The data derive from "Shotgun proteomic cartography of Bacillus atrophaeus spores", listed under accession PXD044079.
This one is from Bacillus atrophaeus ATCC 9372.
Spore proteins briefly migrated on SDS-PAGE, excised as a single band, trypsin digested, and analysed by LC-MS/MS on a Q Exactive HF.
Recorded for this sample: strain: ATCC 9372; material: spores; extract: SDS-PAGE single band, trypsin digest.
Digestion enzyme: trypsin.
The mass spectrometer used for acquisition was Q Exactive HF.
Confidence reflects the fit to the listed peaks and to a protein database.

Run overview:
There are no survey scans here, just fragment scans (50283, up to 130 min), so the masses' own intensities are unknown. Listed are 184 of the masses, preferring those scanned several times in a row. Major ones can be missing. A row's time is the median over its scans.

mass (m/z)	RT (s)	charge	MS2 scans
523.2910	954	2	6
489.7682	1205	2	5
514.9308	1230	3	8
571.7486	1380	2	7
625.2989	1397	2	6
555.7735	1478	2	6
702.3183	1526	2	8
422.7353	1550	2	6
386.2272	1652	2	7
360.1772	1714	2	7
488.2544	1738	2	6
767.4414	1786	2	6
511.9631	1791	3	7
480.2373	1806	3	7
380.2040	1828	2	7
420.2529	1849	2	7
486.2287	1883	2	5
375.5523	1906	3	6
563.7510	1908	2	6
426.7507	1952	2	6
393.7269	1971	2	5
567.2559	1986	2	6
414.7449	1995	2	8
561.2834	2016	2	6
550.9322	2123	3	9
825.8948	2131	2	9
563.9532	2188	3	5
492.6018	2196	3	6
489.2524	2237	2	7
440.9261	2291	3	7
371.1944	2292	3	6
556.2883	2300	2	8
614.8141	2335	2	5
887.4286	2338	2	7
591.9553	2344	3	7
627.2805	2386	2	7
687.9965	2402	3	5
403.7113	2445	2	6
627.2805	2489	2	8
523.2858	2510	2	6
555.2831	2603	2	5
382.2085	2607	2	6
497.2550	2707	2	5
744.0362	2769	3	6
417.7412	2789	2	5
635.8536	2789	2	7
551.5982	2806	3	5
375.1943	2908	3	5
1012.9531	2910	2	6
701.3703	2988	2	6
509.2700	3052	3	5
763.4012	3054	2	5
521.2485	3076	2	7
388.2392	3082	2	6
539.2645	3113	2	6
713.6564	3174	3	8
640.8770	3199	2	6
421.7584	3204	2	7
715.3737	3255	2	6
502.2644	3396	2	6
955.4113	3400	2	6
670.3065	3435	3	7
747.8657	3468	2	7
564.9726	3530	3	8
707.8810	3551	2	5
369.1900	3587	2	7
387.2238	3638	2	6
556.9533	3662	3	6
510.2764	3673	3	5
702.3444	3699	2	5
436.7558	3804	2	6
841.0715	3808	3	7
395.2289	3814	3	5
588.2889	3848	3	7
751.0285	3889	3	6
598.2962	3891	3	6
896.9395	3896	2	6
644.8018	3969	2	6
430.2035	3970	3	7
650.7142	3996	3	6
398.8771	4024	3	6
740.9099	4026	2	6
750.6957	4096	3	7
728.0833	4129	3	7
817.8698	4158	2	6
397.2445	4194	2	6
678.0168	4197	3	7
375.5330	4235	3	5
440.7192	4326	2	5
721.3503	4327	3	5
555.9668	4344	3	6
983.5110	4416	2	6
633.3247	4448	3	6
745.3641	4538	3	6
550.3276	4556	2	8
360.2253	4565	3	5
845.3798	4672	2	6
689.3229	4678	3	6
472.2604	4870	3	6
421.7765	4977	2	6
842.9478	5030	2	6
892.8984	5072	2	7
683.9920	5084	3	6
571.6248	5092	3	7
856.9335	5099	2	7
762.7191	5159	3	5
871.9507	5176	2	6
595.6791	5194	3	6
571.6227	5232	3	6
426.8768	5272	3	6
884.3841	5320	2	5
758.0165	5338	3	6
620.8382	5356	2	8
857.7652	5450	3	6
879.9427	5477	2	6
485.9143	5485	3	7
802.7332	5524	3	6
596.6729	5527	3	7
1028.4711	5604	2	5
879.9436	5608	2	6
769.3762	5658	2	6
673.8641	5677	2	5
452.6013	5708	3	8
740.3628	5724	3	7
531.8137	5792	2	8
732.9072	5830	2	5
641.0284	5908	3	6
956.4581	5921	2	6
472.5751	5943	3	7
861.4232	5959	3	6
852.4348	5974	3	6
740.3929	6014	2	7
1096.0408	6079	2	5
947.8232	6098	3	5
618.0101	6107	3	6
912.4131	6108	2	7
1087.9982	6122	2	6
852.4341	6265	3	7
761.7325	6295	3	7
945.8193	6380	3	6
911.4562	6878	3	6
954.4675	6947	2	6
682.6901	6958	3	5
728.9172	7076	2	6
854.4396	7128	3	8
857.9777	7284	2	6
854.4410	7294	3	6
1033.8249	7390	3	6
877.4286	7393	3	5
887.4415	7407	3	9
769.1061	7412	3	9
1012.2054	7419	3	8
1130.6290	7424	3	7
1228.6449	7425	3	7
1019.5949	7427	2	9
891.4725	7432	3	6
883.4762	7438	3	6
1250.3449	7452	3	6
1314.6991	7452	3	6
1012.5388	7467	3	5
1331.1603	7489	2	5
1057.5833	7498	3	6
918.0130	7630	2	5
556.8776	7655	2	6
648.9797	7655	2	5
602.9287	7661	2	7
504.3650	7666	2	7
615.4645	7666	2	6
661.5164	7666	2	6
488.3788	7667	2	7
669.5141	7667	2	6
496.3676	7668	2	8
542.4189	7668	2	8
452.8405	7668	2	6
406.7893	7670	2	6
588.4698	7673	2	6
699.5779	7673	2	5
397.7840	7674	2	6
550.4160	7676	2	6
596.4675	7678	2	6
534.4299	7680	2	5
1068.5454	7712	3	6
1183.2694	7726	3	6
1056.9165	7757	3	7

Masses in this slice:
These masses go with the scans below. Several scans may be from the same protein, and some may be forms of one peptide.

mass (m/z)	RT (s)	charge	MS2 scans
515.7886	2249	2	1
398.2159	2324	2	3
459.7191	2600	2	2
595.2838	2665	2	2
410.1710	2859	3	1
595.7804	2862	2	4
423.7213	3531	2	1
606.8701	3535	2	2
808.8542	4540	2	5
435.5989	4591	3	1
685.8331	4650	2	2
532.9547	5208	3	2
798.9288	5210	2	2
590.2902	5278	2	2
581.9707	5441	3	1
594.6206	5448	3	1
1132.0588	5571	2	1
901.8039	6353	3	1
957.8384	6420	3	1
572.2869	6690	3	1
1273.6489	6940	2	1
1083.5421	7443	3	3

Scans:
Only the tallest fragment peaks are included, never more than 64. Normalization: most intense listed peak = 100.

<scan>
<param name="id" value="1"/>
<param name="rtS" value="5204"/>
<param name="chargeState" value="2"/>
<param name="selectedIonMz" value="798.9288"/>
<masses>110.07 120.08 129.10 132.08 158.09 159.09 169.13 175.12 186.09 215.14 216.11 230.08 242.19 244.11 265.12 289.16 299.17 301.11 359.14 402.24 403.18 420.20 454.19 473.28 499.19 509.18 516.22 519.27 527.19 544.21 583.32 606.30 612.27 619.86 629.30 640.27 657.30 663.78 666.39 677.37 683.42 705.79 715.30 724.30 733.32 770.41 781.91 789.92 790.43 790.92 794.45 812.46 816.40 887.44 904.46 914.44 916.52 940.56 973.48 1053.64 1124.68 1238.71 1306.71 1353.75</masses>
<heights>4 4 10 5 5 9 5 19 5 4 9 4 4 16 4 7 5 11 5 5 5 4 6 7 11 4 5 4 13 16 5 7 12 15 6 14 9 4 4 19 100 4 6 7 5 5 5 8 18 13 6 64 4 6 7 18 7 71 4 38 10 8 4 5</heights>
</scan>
Candidate: GWDNALKEPLAINR (confidence 0.99)
Source protein: Oligoendopeptidase F (BATR1942_14395, A0ABN3ZHZ2)
Peak assignments: 175.12 y1 | 289.16 y2 | 402.24 y3 | 473.28 y4 | 683.42 y6 | 812.46 y7 | 940.56 y8 | 1053.64 y9 | 1124.68 y10 | 1238.71 y11 | 619.86 y11 2+ | 1353.75 y12 | 677.37 y12 2+ | 770.41 y13 2+ | 244.11 b2 | 359.14 b3 | 544.21 b5 | 657.30 b6 | 914.44 b8 | 158.09 y1-NH3 | 666.39 y6-NH3 | 794.45 y7-H2O | 527.19 b5-NH3 | 640.27 b6-NH3 | 216.11 a2 | 516.22 a5 | 629.30 a6 | 789.92 parent-H2O 2+ | 186.09 internal-NA | 230.08 internal-DN | 242.19 internal-LK | 299.17 internal-NAL | 301.11 internal-DNA | 159.09 immonium W

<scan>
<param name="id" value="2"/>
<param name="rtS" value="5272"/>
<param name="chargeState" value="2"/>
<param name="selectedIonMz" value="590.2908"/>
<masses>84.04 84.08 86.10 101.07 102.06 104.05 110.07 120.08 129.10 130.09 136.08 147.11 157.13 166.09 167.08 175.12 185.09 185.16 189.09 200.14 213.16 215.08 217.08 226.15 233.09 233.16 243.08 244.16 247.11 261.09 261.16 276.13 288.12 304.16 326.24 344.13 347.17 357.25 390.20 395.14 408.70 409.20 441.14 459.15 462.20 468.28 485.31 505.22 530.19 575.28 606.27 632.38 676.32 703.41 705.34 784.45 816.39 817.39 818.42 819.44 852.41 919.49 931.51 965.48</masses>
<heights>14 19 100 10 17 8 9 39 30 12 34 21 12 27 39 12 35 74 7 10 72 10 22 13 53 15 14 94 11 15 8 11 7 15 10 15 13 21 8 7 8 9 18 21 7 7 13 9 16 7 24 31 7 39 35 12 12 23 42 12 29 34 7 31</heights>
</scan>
Candidate: EMTDAFQLPK (confidence 0.99)
Source protein: Oligoendopeptidase F (BATR1942_14395, A0ABN3ZHZ2)
Peak assignments: 147.11 y1 | 244.16 y2 | 357.25 y3 | 485.31 y4 | 632.38 y5 | 703.41 y6 | 919.49 y8 | 261.09 b2 | 129.10 y1-H2O | 130.09 y1-NH3 | 226.15 y2-H2O | 468.28 y4-NH3 | 243.08 b2-H2O | 344.13 b3-H2O | 459.15 b4-H2O | 530.19 b5-H2O | 102.06 a1 | 233.09 a2 | 189.09 internal-TD-CO | 217.08 internal-TD | 276.13 internal-FQ | 288.12 internal-TDA | 347.17 internal-AFQ | 462.20 internal-DAFQ | 84.04 immonium E-H2O | 84.08 immonium K-NH3 | 86.10 immonium L/I | 101.07 immonium Q | 104.05 immonium M | 120.08 immonium F

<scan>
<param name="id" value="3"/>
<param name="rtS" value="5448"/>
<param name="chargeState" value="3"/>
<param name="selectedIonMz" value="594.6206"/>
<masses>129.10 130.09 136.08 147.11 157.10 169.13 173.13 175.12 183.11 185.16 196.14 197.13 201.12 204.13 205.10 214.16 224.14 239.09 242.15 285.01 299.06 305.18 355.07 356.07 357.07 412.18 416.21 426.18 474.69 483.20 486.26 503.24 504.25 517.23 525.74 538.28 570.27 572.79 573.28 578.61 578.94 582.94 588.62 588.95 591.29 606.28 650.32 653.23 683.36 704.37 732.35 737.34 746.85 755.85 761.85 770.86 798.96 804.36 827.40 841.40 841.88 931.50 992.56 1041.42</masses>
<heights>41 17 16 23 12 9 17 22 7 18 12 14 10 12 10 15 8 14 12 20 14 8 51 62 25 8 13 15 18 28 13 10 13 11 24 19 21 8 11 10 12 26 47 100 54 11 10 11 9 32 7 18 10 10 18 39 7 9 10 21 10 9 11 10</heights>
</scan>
Candidate: QLSVGQAENLLSSQNR, carrying a calcium ion in place of two protons (+37.947 Da) at an undetermined site (confidence 0.40)
Source protein: Oligoendopeptidase F (BATR1942_14395, A0ABN3ZHZ2), if the peptide is right
Peak assignments: 175.12 y1 | 504.25 y4 | 591.29 y5 | 704.37 y6 | 931.50 y8 | 770.86 y14 2+ | 827.40 y15 2+ | 242.15 b2 | 573.28 y5-H2O | 761.85 y14-H2O 2+ | 224.14 b2-H2O | 214.16 a2 | 588.62 parent-H2O 3+ | 588.95 parent-NH3 3+ | 416.21 internal-LSSQ

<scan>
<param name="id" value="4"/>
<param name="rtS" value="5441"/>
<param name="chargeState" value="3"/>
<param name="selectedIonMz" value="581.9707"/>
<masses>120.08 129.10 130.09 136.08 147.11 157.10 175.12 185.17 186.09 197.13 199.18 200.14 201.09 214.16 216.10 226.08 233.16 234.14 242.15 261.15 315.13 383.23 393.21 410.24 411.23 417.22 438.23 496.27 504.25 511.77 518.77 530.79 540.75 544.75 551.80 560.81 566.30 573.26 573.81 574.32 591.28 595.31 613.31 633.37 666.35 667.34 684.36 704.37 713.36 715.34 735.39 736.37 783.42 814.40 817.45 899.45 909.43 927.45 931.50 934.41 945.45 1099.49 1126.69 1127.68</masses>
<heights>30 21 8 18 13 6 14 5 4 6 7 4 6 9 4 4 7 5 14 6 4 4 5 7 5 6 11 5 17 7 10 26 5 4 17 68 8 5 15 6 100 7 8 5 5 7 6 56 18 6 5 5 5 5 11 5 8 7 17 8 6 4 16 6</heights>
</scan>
Candidate: QLSVGQAENLLSSQNR (confidence 0.99)
Source protein: Oligoendopeptidase F (BATR1942_14395, A0ABN3ZHZ2)
Peak assignments: 175.12 y1 | 417.22 y3 | 504.25 y4 | 591.28 y5 | 704.37 y6 | 817.45 y7 | 931.50 y8 | 566.30 y10 2+ | 242.15 b2 | 684.36 b7 | 927.45 b9 | 573.26 y5-H2O | 410.24 b4-H2O | 411.23 b4-NH3 | 595.31 b6-H2O | 666.35 b7-H2O | 667.34 b7-NH3 | 909.43 b9-H2O | 214.16 a2 | 129.10 internal-VG-CO | 157.10 internal-VG | 186.09 internal-GQ | 201.09 internal-AE | 315.13 internal-AEN

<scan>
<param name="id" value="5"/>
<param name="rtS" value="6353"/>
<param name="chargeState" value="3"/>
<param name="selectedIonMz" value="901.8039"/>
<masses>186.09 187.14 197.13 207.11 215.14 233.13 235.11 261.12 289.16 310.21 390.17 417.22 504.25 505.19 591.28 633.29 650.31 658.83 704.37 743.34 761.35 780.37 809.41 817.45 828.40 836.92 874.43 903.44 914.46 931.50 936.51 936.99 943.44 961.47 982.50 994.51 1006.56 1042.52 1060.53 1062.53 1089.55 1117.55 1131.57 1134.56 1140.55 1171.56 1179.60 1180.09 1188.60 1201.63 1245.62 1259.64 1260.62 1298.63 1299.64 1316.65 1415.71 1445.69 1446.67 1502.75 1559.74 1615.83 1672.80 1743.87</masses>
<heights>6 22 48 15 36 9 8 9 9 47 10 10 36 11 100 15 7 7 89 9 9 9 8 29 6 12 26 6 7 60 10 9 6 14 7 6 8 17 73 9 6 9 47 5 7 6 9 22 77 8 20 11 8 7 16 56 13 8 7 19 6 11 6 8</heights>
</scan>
Against scan 4, this peptide measures about 959.50 Da heavier. Shared peaks include scan 4's y3, y4, y5, y6, y7 and y8. Shifted by that mass: scan 4's b2 to 1201.63 (b10 here).
Candidate: ITIPYEDKQLSVGQAENLLSSQNR (confidence 0.99)
Source protein: Oligoendopeptidase F (BATR1942_14395, A0ABN3ZHZ2)
Peak assignments: 289.16 y2 | 417.22 y3 | 504.25 y4 | 591.28 y5 | 704.37 y6 | 817.45 y7 | 931.50 y8 | 1060.53 y9 | 1131.57 y10 | 1259.64 y11 | 1316.65 y12 | 658.83 y12 2+ | 1415.71 y13 | 1502.75 y14 | 1615.83 y15 | 1743.87 y16 | 936.51 y17 2+ | 1188.60 y21 2+ | 215.14 b2 | 1201.63 b10 | 914.46 y8-NH3 | 1042.52 y9-H2O | 1298.63 y12-H2O | 1299.64 y12-NH3 | 650.31 y12-NH3 2+ | 1179.60 y21-H2O 2+ | 1180.09 y21-NH3 2+ | 197.13 b2-H2O | 310.21 b3-H2O | 187.14 a2 | 186.09 internal-GQ | 233.13 internal-PY-CO | 261.12 internal-PY | 390.17 internal-PYE | 633.29 internal-PYEDK | 761.35 internal-PYEDKQ

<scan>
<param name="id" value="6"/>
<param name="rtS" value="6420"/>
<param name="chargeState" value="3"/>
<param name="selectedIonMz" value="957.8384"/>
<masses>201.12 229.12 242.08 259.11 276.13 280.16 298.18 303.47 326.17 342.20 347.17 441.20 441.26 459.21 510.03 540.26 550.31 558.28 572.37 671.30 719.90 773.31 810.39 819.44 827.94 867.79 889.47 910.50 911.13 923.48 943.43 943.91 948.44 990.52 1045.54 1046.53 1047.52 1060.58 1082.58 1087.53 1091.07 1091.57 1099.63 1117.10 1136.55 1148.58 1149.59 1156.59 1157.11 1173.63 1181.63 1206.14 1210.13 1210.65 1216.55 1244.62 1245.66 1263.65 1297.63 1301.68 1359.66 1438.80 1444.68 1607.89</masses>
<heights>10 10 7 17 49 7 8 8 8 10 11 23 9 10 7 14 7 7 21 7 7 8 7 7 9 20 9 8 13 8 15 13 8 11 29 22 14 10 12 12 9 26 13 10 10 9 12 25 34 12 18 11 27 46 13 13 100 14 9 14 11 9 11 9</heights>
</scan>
Candidate: ETLDVMWQVITDHKKPFVNYLHR with an M+2 precursor (confidence 0.90)
Source protein: Oligoendopeptidase F (BATR1942_14395, A0ABN3ZHZ2)
Peak assignments: 1045.54 y8 | 1173.63 y9 | 1438.80 y11 | 719.90 y11 2+ | 827.94 y13 2+ | 1091.07 y17 2+ | 1156.59 y18 2+ | 1206.14 y19 2+ | 1263.65 y20 2+ | 459.21 b4 | 558.28 b5 | 819.44 y13-NH3 2+ | 1082.58 y17-NH3 2+ | 326.17 b3-H2O | 441.20 b4-H2O | 540.26 b5-H2O | 671.30 b6-H2O | 1091.57 y17 2+ isotope

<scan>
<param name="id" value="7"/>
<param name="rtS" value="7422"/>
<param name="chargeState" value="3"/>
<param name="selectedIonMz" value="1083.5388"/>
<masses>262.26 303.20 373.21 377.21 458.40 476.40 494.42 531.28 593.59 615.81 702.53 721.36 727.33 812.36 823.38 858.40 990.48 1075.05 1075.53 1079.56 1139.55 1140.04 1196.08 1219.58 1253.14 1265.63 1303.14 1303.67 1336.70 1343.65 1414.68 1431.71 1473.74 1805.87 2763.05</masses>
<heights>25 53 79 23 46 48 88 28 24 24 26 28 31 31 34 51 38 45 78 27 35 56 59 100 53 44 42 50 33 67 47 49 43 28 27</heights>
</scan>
Candidate: LSADQETLIEGLAVDGYHAWGDLYNTIVGK (confidence 0.90)
Source protein: Oligoendopeptidase F (BATR1942_14395, A0ABN3ZHZ2)
Peak assignments: 303.20 y3 | 1079.56 y10 | 1265.63 y11 | 1336.70 y12 | 1473.74 y13 | 1075.05 y20 2+ | 1139.55 y21 2+ | 1196.08 y22 2+ | 1303.14 y24 2+ | 1431.71 y26 2+ | 858.40 b8 | 531.28 y10-H2O 2+ | 727.33 b7-H2O | 1219.58 b23-NH3 2+ | 1140.04 y21 2+ isotope

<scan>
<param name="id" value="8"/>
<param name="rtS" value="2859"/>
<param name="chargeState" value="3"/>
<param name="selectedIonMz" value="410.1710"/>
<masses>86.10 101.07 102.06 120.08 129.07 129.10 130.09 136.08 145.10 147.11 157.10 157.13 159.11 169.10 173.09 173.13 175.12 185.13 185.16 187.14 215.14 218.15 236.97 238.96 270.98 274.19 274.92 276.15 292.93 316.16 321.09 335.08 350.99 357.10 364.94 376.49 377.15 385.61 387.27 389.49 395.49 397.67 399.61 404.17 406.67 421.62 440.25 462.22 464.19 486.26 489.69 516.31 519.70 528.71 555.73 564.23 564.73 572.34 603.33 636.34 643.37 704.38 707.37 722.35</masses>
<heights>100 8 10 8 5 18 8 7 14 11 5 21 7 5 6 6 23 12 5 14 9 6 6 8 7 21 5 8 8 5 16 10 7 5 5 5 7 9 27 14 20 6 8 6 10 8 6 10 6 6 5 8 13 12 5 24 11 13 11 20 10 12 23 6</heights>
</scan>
Candidate: TAEDEEELVR, carrying a calcium ion in place of two protons (+37.947 Da) at an undetermined site (confidence 0.90)
Source protein: Oligoendopeptidase F (BATR1942_14395, A0ABN3ZHZ2)
Peak assignments: 175.12 y1 | 274.19 y2 | 387.27 y3 | 516.31 y4 | 406.67 y6 2+ | 464.19 y7 2+ | 528.71 y8 2+ | 564.23 y9 2+ | 376.49 y9 3+ | 173.09 b2 | 397.67 y6-H2O 2+ | 519.70 y8-H2O 2+ | 145.10 a2 | 404.17 parent-H2O 3+ | 86.10 immonium L/I | 102.06 immonium E

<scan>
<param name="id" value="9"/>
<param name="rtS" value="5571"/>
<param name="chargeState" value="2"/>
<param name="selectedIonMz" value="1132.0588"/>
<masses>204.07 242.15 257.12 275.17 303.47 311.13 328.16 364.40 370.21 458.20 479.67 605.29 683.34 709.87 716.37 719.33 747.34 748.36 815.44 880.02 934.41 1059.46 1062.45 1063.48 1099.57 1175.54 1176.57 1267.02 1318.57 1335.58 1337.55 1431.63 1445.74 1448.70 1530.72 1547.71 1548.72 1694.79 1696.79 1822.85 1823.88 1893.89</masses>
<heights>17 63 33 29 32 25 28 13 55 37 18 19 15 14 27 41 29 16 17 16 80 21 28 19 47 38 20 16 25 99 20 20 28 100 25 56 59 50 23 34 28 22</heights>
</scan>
Candidate: IQQAGAFVIC(cam)LQSQNTNDQK (confidence 0.99)
Source protein: Oligoendopeptidase F (BATR1942_14395, A0ABN3ZHZ2)
Peak assignments: 275.17 y2 | 605.29 y5 | 719.33 y6 | 934.41 y8 | 1175.54 y10 | 1335.58 y11 | 1448.70 y12 | 1547.71 y13 | 1694.79 y14 | 1822.85 y16 | 1893.89 y17 | 242.15 b2 | 370.21 b3 | 716.37 b7 | 815.44 b8 | 1318.57 y11-NH3 | 1431.63 y12-NH3 | 1530.72 y13-NH3 | 257.12 internal-QQ | 328.16 internal-QQA | 458.20 internal-QSQN | 1548.72 y13 isotope

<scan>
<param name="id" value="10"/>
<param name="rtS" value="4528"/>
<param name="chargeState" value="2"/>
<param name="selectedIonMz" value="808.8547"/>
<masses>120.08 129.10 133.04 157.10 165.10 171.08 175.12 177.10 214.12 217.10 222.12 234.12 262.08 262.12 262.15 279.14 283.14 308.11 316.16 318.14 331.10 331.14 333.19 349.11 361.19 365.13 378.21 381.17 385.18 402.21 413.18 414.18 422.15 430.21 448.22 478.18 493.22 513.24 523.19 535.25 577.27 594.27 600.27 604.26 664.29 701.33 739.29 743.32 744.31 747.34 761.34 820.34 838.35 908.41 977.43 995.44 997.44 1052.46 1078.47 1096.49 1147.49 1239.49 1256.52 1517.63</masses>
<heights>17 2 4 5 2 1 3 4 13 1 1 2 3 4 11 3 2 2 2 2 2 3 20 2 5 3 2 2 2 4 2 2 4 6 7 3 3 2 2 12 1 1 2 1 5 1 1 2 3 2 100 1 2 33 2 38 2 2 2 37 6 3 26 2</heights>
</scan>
Candidate: VGGFC(cam)TSFPESGESR (confidence 0.99)
Source protein: Oligoendopeptidase F (BATR1942_14395, A0ABN3ZHZ2)
Peak assignments: 175.12 y1 | 262.15 y2 | 448.22 y4 | 535.25 y5 | 664.29 y6 | 761.34 y7 | 381.17 y7 2+ | 908.41 y8 | 995.44 y9 | 1096.49 y10 | 1256.52 y11 | 1517.63 y14 | 157.10 b2 | 214.12 b3 | 361.19 b4 | 430.21 y4-H2O | 744.31 y7-NH3 | 977.43 y9-H2O | 1078.47 y10-H2O | 1239.49 y11-NH3 | 838.35 b8-H2O | 129.10 a2 | 333.19 a4 | 262.08 internal-C(cam)T | 262.12 internal-GGF | 308.11 internal-FC(cam) | 365.13 internal-GFC(cam) | 422.15 internal-GGFC(cam) | 120.08 immonium F | 133.04 immonium C(cam)

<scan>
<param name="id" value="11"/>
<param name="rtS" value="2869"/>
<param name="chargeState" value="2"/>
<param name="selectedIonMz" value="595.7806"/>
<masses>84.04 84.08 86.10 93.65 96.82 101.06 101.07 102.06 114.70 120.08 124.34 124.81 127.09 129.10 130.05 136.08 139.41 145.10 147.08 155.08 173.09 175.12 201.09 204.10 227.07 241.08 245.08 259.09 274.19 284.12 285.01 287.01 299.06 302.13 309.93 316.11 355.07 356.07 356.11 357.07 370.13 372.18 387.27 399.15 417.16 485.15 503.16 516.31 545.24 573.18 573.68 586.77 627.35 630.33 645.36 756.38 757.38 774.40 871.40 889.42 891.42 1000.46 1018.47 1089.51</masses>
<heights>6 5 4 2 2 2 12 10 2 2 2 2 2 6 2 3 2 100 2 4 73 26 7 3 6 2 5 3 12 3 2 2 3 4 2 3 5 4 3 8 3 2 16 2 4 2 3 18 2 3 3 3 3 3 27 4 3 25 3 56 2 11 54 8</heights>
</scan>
Compared with scan 8, the neutral mass is about 37.94 Da lighter. The peaks in common include scan 8's b2, y1, y2, y3 and y4.
Candidate: TAEDEEELVR (confidence 0.99)
Source protein: Oligoendopeptidase F (BATR1942_14395, A0ABN3ZHZ2)
Peak assignments: 175.12 y1 | 274.19 y2 | 387.27 y3 | 516.31 y4 | 645.36 y5 | 774.40 y6 | 889.42 y7 | 1018.47 y8 | 1089.51 y9 | 173.09 b2 | 302.13 b3 | 417.16 b4 | 756.38 y6-H2O | 757.38 y6-NH3 | 1000.46 y8-H2O | 155.08 b2-H2O | 284.12 b3-H2O | 145.10 a2 | 586.77 parent-H2O 2+ | 201.09 internal-AE | 227.07 internal-ED-H2O | 241.08 internal-EE-H2O | 245.08 internal-ED | 259.09 internal-EE | 316.11 internal-AED | 372.18 internal-EEL | 503.16 internal-EDEE | 84.04 immonium E-H2O | 86.10 immonium L/I | 102.06 immonium E

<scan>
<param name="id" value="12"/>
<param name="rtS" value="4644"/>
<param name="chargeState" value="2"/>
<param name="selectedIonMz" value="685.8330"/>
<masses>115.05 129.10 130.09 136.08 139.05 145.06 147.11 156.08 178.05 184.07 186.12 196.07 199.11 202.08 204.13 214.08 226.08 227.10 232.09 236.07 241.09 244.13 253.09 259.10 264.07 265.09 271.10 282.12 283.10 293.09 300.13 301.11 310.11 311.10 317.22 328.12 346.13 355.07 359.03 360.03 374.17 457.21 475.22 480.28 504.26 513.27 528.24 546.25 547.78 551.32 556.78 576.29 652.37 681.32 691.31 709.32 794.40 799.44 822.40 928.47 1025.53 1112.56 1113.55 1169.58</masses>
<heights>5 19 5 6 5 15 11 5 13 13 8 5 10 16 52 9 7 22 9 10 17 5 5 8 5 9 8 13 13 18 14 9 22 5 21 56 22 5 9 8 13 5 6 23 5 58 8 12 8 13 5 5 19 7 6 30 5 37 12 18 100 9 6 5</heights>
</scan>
Candidate: GGSGSPEFTAYIGK (confidence 0.99)
Source protein: Oligoendopeptidase F (BATR1942_14395, A0ABN3ZHZ2)
Peak assignments: 147.11 y1 | 204.13 y2 | 317.22 y3 | 480.28 y4 | 551.32 y5 | 652.37 y6 | 799.44 y7 | 928.47 y8 | 1025.53 y9 | 513.27 y9 2+ | 1112.56 y10 | 556.78 y10 2+ | 1169.58 y11 | 115.05 b2 | 202.08 b3 | 259.10 b4 | 346.13 b5 | 129.10 y1-H2O | 130.09 y1-NH3 | 186.12 y2-H2O | 504.26 y9-H2O 2+ | 547.78 y10-H2O 2+ | 576.29 y11-H2O 2+ | 184.07 b3-H2O | 241.09 b4-H2O | 328.12 b5-H2O | 145.06 internal-GS | 199.11 internal-PE-CO | 214.08 internal-SGS-H2O | 227.10 internal-PE | 232.09 internal-SGS | 374.17 internal-PEF | 475.22 internal-PEFT | 546.25 internal-PEFTA | 709.32 internal-PEFTAY | 136.08 immonium Y

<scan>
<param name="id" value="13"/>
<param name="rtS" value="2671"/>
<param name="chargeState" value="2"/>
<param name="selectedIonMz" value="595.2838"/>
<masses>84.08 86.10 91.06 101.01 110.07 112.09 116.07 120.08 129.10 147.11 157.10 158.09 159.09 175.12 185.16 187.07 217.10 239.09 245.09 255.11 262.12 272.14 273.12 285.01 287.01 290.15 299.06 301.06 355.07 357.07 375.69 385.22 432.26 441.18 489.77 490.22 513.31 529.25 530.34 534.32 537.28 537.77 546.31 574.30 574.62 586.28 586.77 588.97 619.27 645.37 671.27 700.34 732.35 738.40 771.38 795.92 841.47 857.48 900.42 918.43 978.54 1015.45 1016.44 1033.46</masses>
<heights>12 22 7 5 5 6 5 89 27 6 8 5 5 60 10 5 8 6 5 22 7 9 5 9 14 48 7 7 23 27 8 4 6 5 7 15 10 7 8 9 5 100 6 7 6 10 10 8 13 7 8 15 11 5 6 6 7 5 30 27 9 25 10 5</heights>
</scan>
Candidate: DRWIEAEDR (confidence 0.99)
Source protein: Oligoendopeptidase F (BATR1942_14395, A0ABN3ZHZ2)
Peak assignments: 175.12 y1 | 290.15 y2 | 490.22 y4 | 619.27 y5 | 732.35 y6 | 918.43 y7 | 537.77 y8 2+ | 272.14 b2 | 700.34 b5 | 771.38 b6 | 900.42 b7 | 1015.45 b8 | 158.09 y1-NH3 | 273.12 y2-NH3 | 529.25 y8-NH3 2+ | 255.11 b2-NH3 | 586.28 parent-H2O 2+ | 586.77 parent-NH3 2+ | 86.10 immonium L/I | 112.09 immonium R-NH3 | 159.09 immonium W

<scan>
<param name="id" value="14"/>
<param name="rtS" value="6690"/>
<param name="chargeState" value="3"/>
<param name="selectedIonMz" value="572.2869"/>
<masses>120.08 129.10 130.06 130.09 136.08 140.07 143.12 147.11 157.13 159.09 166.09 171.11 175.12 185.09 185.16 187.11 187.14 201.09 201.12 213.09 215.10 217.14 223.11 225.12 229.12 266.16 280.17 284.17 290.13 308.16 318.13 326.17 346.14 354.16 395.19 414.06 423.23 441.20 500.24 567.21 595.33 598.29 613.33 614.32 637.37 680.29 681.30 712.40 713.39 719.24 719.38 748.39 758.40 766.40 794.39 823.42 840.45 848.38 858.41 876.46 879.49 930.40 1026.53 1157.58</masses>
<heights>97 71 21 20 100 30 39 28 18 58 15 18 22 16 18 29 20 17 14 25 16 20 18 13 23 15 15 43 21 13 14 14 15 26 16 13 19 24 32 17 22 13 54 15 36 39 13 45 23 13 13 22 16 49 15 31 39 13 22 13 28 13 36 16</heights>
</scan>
Candidate: ETLDVMWQVITDHK (confidence 0.99)
Source protein: Oligoendopeptidase F (BATR1942_14395, A0ABN3ZHZ2)
Peak assignments: 147.11 y1 | 284.17 y2 | 500.24 y4 | 613.33 y5 | 712.40 y6 | 840.45 y7 | 1026.53 y8 | 1157.58 y9 | 129.10 y1-H2O | 130.09 y1-NH3 | 266.16 y2-H2O | 823.42 y7-NH3 | 213.09 b2-H2O | 326.17 b3-H2O | 441.20 b4-H2O | 346.14 internal-DVM | 159.09 immonium W

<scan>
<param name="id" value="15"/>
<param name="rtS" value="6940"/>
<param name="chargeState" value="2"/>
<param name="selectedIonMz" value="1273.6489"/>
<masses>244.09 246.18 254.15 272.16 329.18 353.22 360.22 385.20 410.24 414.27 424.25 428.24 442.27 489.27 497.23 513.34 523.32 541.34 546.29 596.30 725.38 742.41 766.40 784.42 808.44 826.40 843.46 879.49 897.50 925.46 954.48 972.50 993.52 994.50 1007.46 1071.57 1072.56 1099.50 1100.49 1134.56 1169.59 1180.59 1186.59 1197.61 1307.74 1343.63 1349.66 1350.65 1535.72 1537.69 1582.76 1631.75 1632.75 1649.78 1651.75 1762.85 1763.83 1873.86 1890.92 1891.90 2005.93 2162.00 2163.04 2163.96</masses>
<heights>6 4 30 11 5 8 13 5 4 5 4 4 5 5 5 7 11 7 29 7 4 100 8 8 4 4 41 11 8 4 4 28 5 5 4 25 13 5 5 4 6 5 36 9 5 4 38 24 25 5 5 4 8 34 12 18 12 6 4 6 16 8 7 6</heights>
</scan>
Candidate: ASLLGVDQLNWYDVETPVGENVK (confidence 0.99)
Source protein: Oligoendopeptidase F (BATR1942_14395, A0ABN3ZHZ2)
Peak assignments: 246.18 y2 | 360.22 y3 | 489.27 y4 | 546.29 y5 | 742.41 y7 | 843.46 y8 | 972.50 y9 | 1071.57 y10 | 1186.59 y11 | 1349.66 y12 | 1535.72 y13 | 1649.78 y14 | 1762.85 y15 | 1890.92 y16 | 2005.93 y17 | 2162.00 y19 | 272.16 b3 | 442.27 b5 | 541.34 b6 | 784.42 b8 | 897.50 b9 | 1197.61 b11 | 725.38 y7-NH3 | 954.48 y9-H2O | 1631.75 y14-H2O | 1632.75 y14-NH3 | 1873.86 y16-NH3 | 254.15 b3-H2O | 424.25 b5-H2O | 523.32 b6-H2O | 766.40 b8-H2O | 879.49 b9-H2O | 993.52 b10-H2O | 994.50 b10-NH3 | 1180.59 b11-NH3 | 414.27 a5 | 513.34 a6 | 244.09 internal-DQ | 497.23 internal-PVGEN | 596.30 internal-PVGENV

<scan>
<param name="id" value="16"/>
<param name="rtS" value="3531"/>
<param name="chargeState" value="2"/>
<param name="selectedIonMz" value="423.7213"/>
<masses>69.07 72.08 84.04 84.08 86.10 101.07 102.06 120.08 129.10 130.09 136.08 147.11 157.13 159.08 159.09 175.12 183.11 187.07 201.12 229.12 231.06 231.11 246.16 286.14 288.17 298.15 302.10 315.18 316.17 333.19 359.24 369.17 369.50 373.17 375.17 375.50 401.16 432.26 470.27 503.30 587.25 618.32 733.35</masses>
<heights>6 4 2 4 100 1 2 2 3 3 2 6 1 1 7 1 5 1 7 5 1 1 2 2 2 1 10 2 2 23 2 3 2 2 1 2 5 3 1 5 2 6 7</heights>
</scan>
Candidate: IDDAVWK (confidence 0.99)
Source protein: Oligoendopeptidase F (BATR1942_14395, A0ABN3ZHZ2)
Peak assignments: 147.11 y1 | 333.19 y2 | 432.26 y3 | 503.30 y4 | 618.32 y5 | 733.35 y6 | 229.12 b2 | 129.10 y1-H2O | 130.09 y1-NH3 | 315.18 y2-H2O | 316.17 y2-NH3 | 201.12 a2 | 159.08 internal-DA-CO | 187.07 internal-DA | 231.06 internal-DD | 286.14 internal-DAV | 302.10 internal-DDA | 401.16 internal-DDAV | 72.08 immonium V | 84.08 immonium K-NH3 | 86.10 immonium L/I | 159.09 immonium W

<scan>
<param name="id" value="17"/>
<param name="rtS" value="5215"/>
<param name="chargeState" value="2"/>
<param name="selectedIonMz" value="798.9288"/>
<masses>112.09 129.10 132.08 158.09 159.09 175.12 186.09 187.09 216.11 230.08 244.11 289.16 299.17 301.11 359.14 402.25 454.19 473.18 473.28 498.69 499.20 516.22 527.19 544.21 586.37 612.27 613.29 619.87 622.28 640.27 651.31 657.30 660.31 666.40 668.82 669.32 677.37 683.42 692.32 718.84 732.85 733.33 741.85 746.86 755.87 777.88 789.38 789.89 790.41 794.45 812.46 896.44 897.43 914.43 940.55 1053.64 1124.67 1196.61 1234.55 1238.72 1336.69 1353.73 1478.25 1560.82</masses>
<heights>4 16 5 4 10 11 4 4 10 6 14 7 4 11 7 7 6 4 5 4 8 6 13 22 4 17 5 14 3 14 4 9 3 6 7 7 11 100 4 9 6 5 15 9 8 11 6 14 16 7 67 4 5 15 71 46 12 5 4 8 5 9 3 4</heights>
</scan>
Same precursor as scan 1 and at about the same time. The peaks in common include scan 1's y7, y8, y9, y10, y11, y11 2+, y12 and y12 2+.
Candidate: GWDNALKEPLAINR (confidence 0.99)
Source protein: Oligoendopeptidase F (BATR1942_14395, A0ABN3ZHZ2)
Peak assignments: 175.12 y1 | 289.16 y2 | 402.25 y3 | 473.28 y4 | 586.37 y5 | 683.42 y6 | 812.46 y7 | 940.55 y8 | 1053.64 y9 | 1124.67 y10 | 1238.72 y11 | 619.87 y11 2+ | 1353.73 y12 | 677.37 y12 2+ | 244.11 b2 | 359.14 b3 | 473.18 b4 | 544.21 b5 | 657.30 b6 | 914.43 b8 | 158.09 y1-NH3 | 666.40 y6-NH3 | 794.45 y7-H2O | 527.19 b5-NH3 | 640.27 b6-NH3 | 896.44 b8-H2O | 216.11 a2 | 516.22 a5 | 790.41 parent-NH3 2+ | 186.09 internal-NA | 230.08 internal-DN | 299.17 internal-NAL | 301.11 internal-DNA | 112.09 immonium R-NH3 | 159.09 immonium W

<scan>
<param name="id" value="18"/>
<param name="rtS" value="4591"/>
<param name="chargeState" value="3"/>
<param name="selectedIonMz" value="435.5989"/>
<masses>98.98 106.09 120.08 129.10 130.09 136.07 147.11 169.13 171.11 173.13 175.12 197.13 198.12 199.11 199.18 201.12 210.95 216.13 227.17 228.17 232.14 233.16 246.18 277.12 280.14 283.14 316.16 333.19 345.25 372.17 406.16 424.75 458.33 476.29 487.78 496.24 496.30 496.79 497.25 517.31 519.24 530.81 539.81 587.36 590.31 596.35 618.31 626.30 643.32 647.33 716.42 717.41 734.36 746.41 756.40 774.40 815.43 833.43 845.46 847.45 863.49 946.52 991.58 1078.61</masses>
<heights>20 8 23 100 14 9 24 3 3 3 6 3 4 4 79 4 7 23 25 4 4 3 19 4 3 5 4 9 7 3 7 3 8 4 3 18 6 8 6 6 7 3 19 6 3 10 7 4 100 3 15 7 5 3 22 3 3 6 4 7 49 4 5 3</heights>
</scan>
Candidate: ILSKFEEIVVK (confidence 0.99)
Source protein: Oligoendopeptidase F (BATR1942_14395, A0ABN3ZHZ2)
Peak assignments: 147.11 y1 | 246.18 y2 | 345.25 y3 | 173.13 y3 2+ | 458.33 y4 | 716.42 y6 | 863.49 y7 | 991.58 y8 | 1078.61 y9 | 539.81 y9 2+ | 596.35 y10 2+ | 227.17 b2 | 847.45 b7 | 129.10 y1-H2O | 130.09 y1-NH3 | 487.78 y8-NH3 2+ | 530.81 y9-H2O 2+ | 199.18 a2 | 198.12 internal-SK-H2O | 201.12 internal-LS | 216.13 internal-SK | 277.12 internal-FE | 406.16 internal-FEE | 476.29 internal-LSKF | 519.24 internal-FEEI | 120.08 immonium F

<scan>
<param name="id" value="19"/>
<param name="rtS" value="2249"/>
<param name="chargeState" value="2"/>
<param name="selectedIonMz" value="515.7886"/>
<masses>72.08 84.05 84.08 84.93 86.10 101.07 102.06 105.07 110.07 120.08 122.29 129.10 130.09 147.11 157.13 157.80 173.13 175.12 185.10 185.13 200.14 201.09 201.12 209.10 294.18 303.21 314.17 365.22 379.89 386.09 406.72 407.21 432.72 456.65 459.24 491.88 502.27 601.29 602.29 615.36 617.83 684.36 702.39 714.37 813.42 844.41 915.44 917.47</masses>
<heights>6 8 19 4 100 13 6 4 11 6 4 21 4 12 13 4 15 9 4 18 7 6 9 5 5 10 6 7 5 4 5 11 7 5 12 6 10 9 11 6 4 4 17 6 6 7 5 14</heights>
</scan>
Candidate: LSQSLHAFK (confidence 0.99)
Source protein: Oligoendopeptidase F (BATR1942_14395, A0ABN3ZHZ2)
Peak assignments: 147.11 y1 | 294.18 y2 | 365.22 y3 | 502.27 y4 | 615.36 y5 | 702.39 y6 | 917.47 y8 | 459.24 y8 2+ | 201.12 b2 | 129.10 y1-H2O | 130.09 y1-NH3 | 813.42 y7-NH3 | 406.72 y7-H2O 2+ | 407.21 y7-NH3 2+ | 173.13 a2 | 209.10 internal-HA | 84.05 immonium Q-NH3 | 84.08 immonium K-NH3 | 86.10 immonium L/I | 101.07 immonium Q | 110.07 immonium H | 120.08 immonium F

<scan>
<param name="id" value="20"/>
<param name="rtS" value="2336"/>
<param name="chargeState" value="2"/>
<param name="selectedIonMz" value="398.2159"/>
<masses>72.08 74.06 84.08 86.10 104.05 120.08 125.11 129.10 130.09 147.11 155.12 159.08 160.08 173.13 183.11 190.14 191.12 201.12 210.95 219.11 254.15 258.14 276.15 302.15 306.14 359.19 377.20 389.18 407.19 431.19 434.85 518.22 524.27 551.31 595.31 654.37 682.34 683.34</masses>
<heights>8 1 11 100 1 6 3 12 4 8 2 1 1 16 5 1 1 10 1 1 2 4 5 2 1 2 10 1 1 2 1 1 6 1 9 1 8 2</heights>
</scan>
Candidate: LSAFTEK (confidence 0.99)
Source protein: Oligoendopeptidase F (BATR1942_14395, A0ABN3ZHZ2)
Peak assignments: 147.11 y1 | 276.15 y2 | 377.20 y3 | 524.27 y4 | 595.31 y5 | 682.34 y6 | 201.12 b2 | 129.10 y1-H2O | 130.09 y1-NH3 | 258.14 y2-H2O | 359.19 y3-H2O | 183.11 b2-H2O | 254.15 b3-H2O | 173.13 a2 | 159.08 internal-SA | 191.12 internal-AF-CO | 219.11 internal-AF | 306.14 internal-SAF | 407.19 internal-SAFT | 74.06 immonium T | 84.08 immonium K-NH3 | 86.10 immonium L/I | 120.08 immonium F

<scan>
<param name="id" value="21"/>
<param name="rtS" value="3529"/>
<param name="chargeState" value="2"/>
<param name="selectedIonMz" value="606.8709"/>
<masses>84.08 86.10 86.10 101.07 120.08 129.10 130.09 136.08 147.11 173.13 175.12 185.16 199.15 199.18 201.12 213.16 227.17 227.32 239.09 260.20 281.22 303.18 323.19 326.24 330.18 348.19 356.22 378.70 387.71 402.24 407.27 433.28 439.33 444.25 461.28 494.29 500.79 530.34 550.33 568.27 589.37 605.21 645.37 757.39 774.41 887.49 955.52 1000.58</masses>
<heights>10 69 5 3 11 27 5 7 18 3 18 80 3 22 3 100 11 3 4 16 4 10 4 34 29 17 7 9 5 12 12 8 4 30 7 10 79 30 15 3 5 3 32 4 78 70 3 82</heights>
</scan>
Candidate: LVLLEDKVQR (confidence 0.99)
Source protein: Oligoendopeptidase F (BATR1942_14395, A0ABN3ZHZ2)
Peak assignments: 175.12 y1 | 303.18 y2 | 402.24 y3 | 530.34 y4 | 645.37 y5 | 323.19 y5 2+ | 774.41 y6 | 387.71 y6 2+ | 887.49 y7 | 444.25 y7 2+ | 1000.58 y8 | 500.79 y8 2+ | 550.33 y9 2+ | 213.16 b2 | 326.24 b3 | 439.33 b4 | 757.39 y6-NH3 | 378.70 y6-H2O 2+ | 185.16 a2 | 199.18 internal-LL-CO | 227.17 internal-LL | 356.22 internal-LLE | 84.08 immonium K-NH3 | 86.10 immonium L/I | 101.07 immonium Q

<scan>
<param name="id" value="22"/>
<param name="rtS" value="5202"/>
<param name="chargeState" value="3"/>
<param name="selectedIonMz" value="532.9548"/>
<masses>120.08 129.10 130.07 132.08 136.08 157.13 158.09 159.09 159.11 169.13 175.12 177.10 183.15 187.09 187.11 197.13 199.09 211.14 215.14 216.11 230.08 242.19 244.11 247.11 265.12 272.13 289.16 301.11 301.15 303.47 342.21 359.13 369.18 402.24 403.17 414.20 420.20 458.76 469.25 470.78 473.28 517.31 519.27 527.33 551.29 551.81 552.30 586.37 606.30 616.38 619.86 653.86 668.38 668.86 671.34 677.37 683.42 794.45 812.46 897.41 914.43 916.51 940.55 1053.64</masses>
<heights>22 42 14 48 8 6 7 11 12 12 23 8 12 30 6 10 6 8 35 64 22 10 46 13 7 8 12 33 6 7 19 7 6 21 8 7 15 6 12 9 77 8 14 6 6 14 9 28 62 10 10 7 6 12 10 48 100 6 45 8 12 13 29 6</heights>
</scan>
The same neutral mass as scan 1, in a different charge state and at about the same time. Shared peaks include scan 1's y3, y4, y6, y7, y8, y9, y11 2+ and y12 2+.
Candidate: GWDNALKEPLAINR (confidence 0.99)
Source protein: Oligoendopeptidase F (BATR1942_14395, A0ABN3ZHZ2)
Peak assignments: 175.12 y1 | 289.16 y2 | 402.24 y3 | 473.28 y4 | 586.37 y5 | 683.42 y6 | 342.21 y6 2+ | 812.46 y7 | 940.55 y8 | 470.78 y8 2+ | 1053.64 y9 | 527.33 y9 2+ | 619.86 y11 2+ | 677.37 y12 2+ | 244.11 b2 | 359.13 b3 | 914.43 b8 | 158.09 y1-NH3 | 272.13 y2-NH3 | 794.45 y7-H2O | 668.38 y12-H2O 2+ | 668.86 y12-NH3 2+ | 897.41 b8-NH3 | 216.11 a2 | 183.15 internal-PL-CO | 211.14 internal-PL | 230.08 internal-DN | 242.19 internal-LK | 301.11 internal-DNA | 414.20 internal-DNAL | 159.09 immonium W

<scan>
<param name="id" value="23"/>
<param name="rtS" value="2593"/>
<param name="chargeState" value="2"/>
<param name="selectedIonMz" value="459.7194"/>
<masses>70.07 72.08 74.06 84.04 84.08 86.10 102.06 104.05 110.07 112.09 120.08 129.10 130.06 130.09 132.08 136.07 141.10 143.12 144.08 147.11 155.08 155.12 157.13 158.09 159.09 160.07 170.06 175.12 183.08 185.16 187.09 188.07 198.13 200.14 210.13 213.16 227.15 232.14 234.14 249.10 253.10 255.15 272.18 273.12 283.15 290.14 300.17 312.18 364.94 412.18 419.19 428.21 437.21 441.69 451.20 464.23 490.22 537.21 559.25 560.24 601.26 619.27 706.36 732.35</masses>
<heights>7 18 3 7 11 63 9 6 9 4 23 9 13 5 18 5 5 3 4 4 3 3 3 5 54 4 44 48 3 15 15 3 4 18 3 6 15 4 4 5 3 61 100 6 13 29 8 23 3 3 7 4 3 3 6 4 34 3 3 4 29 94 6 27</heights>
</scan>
Compared with scan 13, the neutral mass is about 271.13 Da lighter. Shared peaks include that scan's y1, y2, y4, y5 and y6.
Candidate: WIEAEDR (confidence 0.99)
Source protein: Oligoendopeptidase F (BATR1942_14395, A0ABN3ZHZ2)
Peak assignments: 175.12 y1 | 290.14 y2 | 419.19 y3 | 490.22 y4 | 619.27 y5 | 732.35 y6 | 300.17 b2 | 158.09 y1-NH3 | 273.12 y2-NH3 | 601.26 y5-H2O | 272.18 a2 | 451.20 parent-NH3 2+ | 84.04 immonium E-H2O | 86.10 immonium L/I | 102.06 immonium E | 112.09 immonium R-NH3 | 159.09 immonium W

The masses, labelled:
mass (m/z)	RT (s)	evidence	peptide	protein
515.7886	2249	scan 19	LSQSLHAFK	Oligoendopeptidase F (A0ABN3ZHZ2)
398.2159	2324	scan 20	LSAFTEK	Oligoendopeptidase F (A0ABN3ZHZ2)
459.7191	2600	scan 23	WIEAEDR	Oligoendopeptidase F (A0ABN3ZHZ2)
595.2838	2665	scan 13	DRWIEAEDR	Oligoendopeptidase F (A0ABN3ZHZ2)
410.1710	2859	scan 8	TAEDEEELVR and a calcium ion in place of two protons (+37.947 Da), position not fixed by the fragments	Oligoendopeptidase F (A0ABN3ZHZ2)
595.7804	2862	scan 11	TAEDEEELVR	Oligoendopeptidase F (A0ABN3ZHZ2)
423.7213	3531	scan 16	IDDAVWK	Oligoendopeptidase F (A0ABN3ZHZ2)
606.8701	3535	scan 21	LVLLEDKVQR	Oligoendopeptidase F (A0ABN3ZHZ2)
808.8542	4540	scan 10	VGGFC(cam)TSFPESGESR	Oligoendopeptidase F (A0ABN3ZHZ2)
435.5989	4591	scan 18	ILSKFEEIVVK	Oligoendopeptidase F (A0ABN3ZHZ2)
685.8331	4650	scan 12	GGSGSPEFTAYIGK	Oligoendopeptidase F (A0ABN3ZHZ2)
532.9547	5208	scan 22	GWDNALKEPLAINR	Oligoendopeptidase F (A0ABN3ZHZ2)
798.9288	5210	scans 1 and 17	GWDNALKEPLAINR	Oligoendopeptidase F (A0ABN3ZHZ2)
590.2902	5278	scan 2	EMTDAFQLPK	Oligoendopeptidase F (A0ABN3ZHZ2)
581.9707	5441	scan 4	QLSVGQAENLLSSQNR	Oligoendopeptidase F (A0ABN3ZHZ2)
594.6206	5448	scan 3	QLSVGQAENLLSSQNR plus a calcium ion in place of two protons (+37.947 Da), site not determined (only a guess)	Oligoendopeptidase F (A0ABN3ZHZ2), if the peptide is right
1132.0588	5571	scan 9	IQQAGAFVIC(cam)LQSQNTNDQK	Oligoendopeptidase F (A0ABN3ZHZ2)
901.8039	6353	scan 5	ITIPYEDKQLSVGQAENLLSSQNR	Oligoendopeptidase F (A0ABN3ZHZ2)
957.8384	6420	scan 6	ETLDVMWQVITDHKKPFVNYLHR with an M+2 precursor	Oligoendopeptidase F (A0ABN3ZHZ2)
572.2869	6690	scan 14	ETLDVMWQVITDHK	Oligoendopeptidase F (A0ABN3ZHZ2)
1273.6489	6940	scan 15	ASLLGVDQLNWYDVETPVGENVK	Oligoendopeptidase F (A0ABN3ZHZ2)
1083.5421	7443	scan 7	LSADQETLIEGLAVDGYHAWGDLYNTIVGK	Oligoendopeptidase F (A0ABN3ZHZ2)

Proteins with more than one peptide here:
- Scans 1, 2, 4, 5, 6, 7, 8, 9, 10, 11, 12, 13, 14, 15, 16, 17, 18, 19, 20, 21, 22 and 23: 19 peptides of Oligoendopeptidase F (BATR1942_14395, A0ABN3ZHZ2). These scans cover residues 18-91, 120-126, 152-205, 245-258, 262-284, 286-308, 330-336, 340-348, 353-367 and 436-445 of its 594 residues. Scan 3 may belong here too.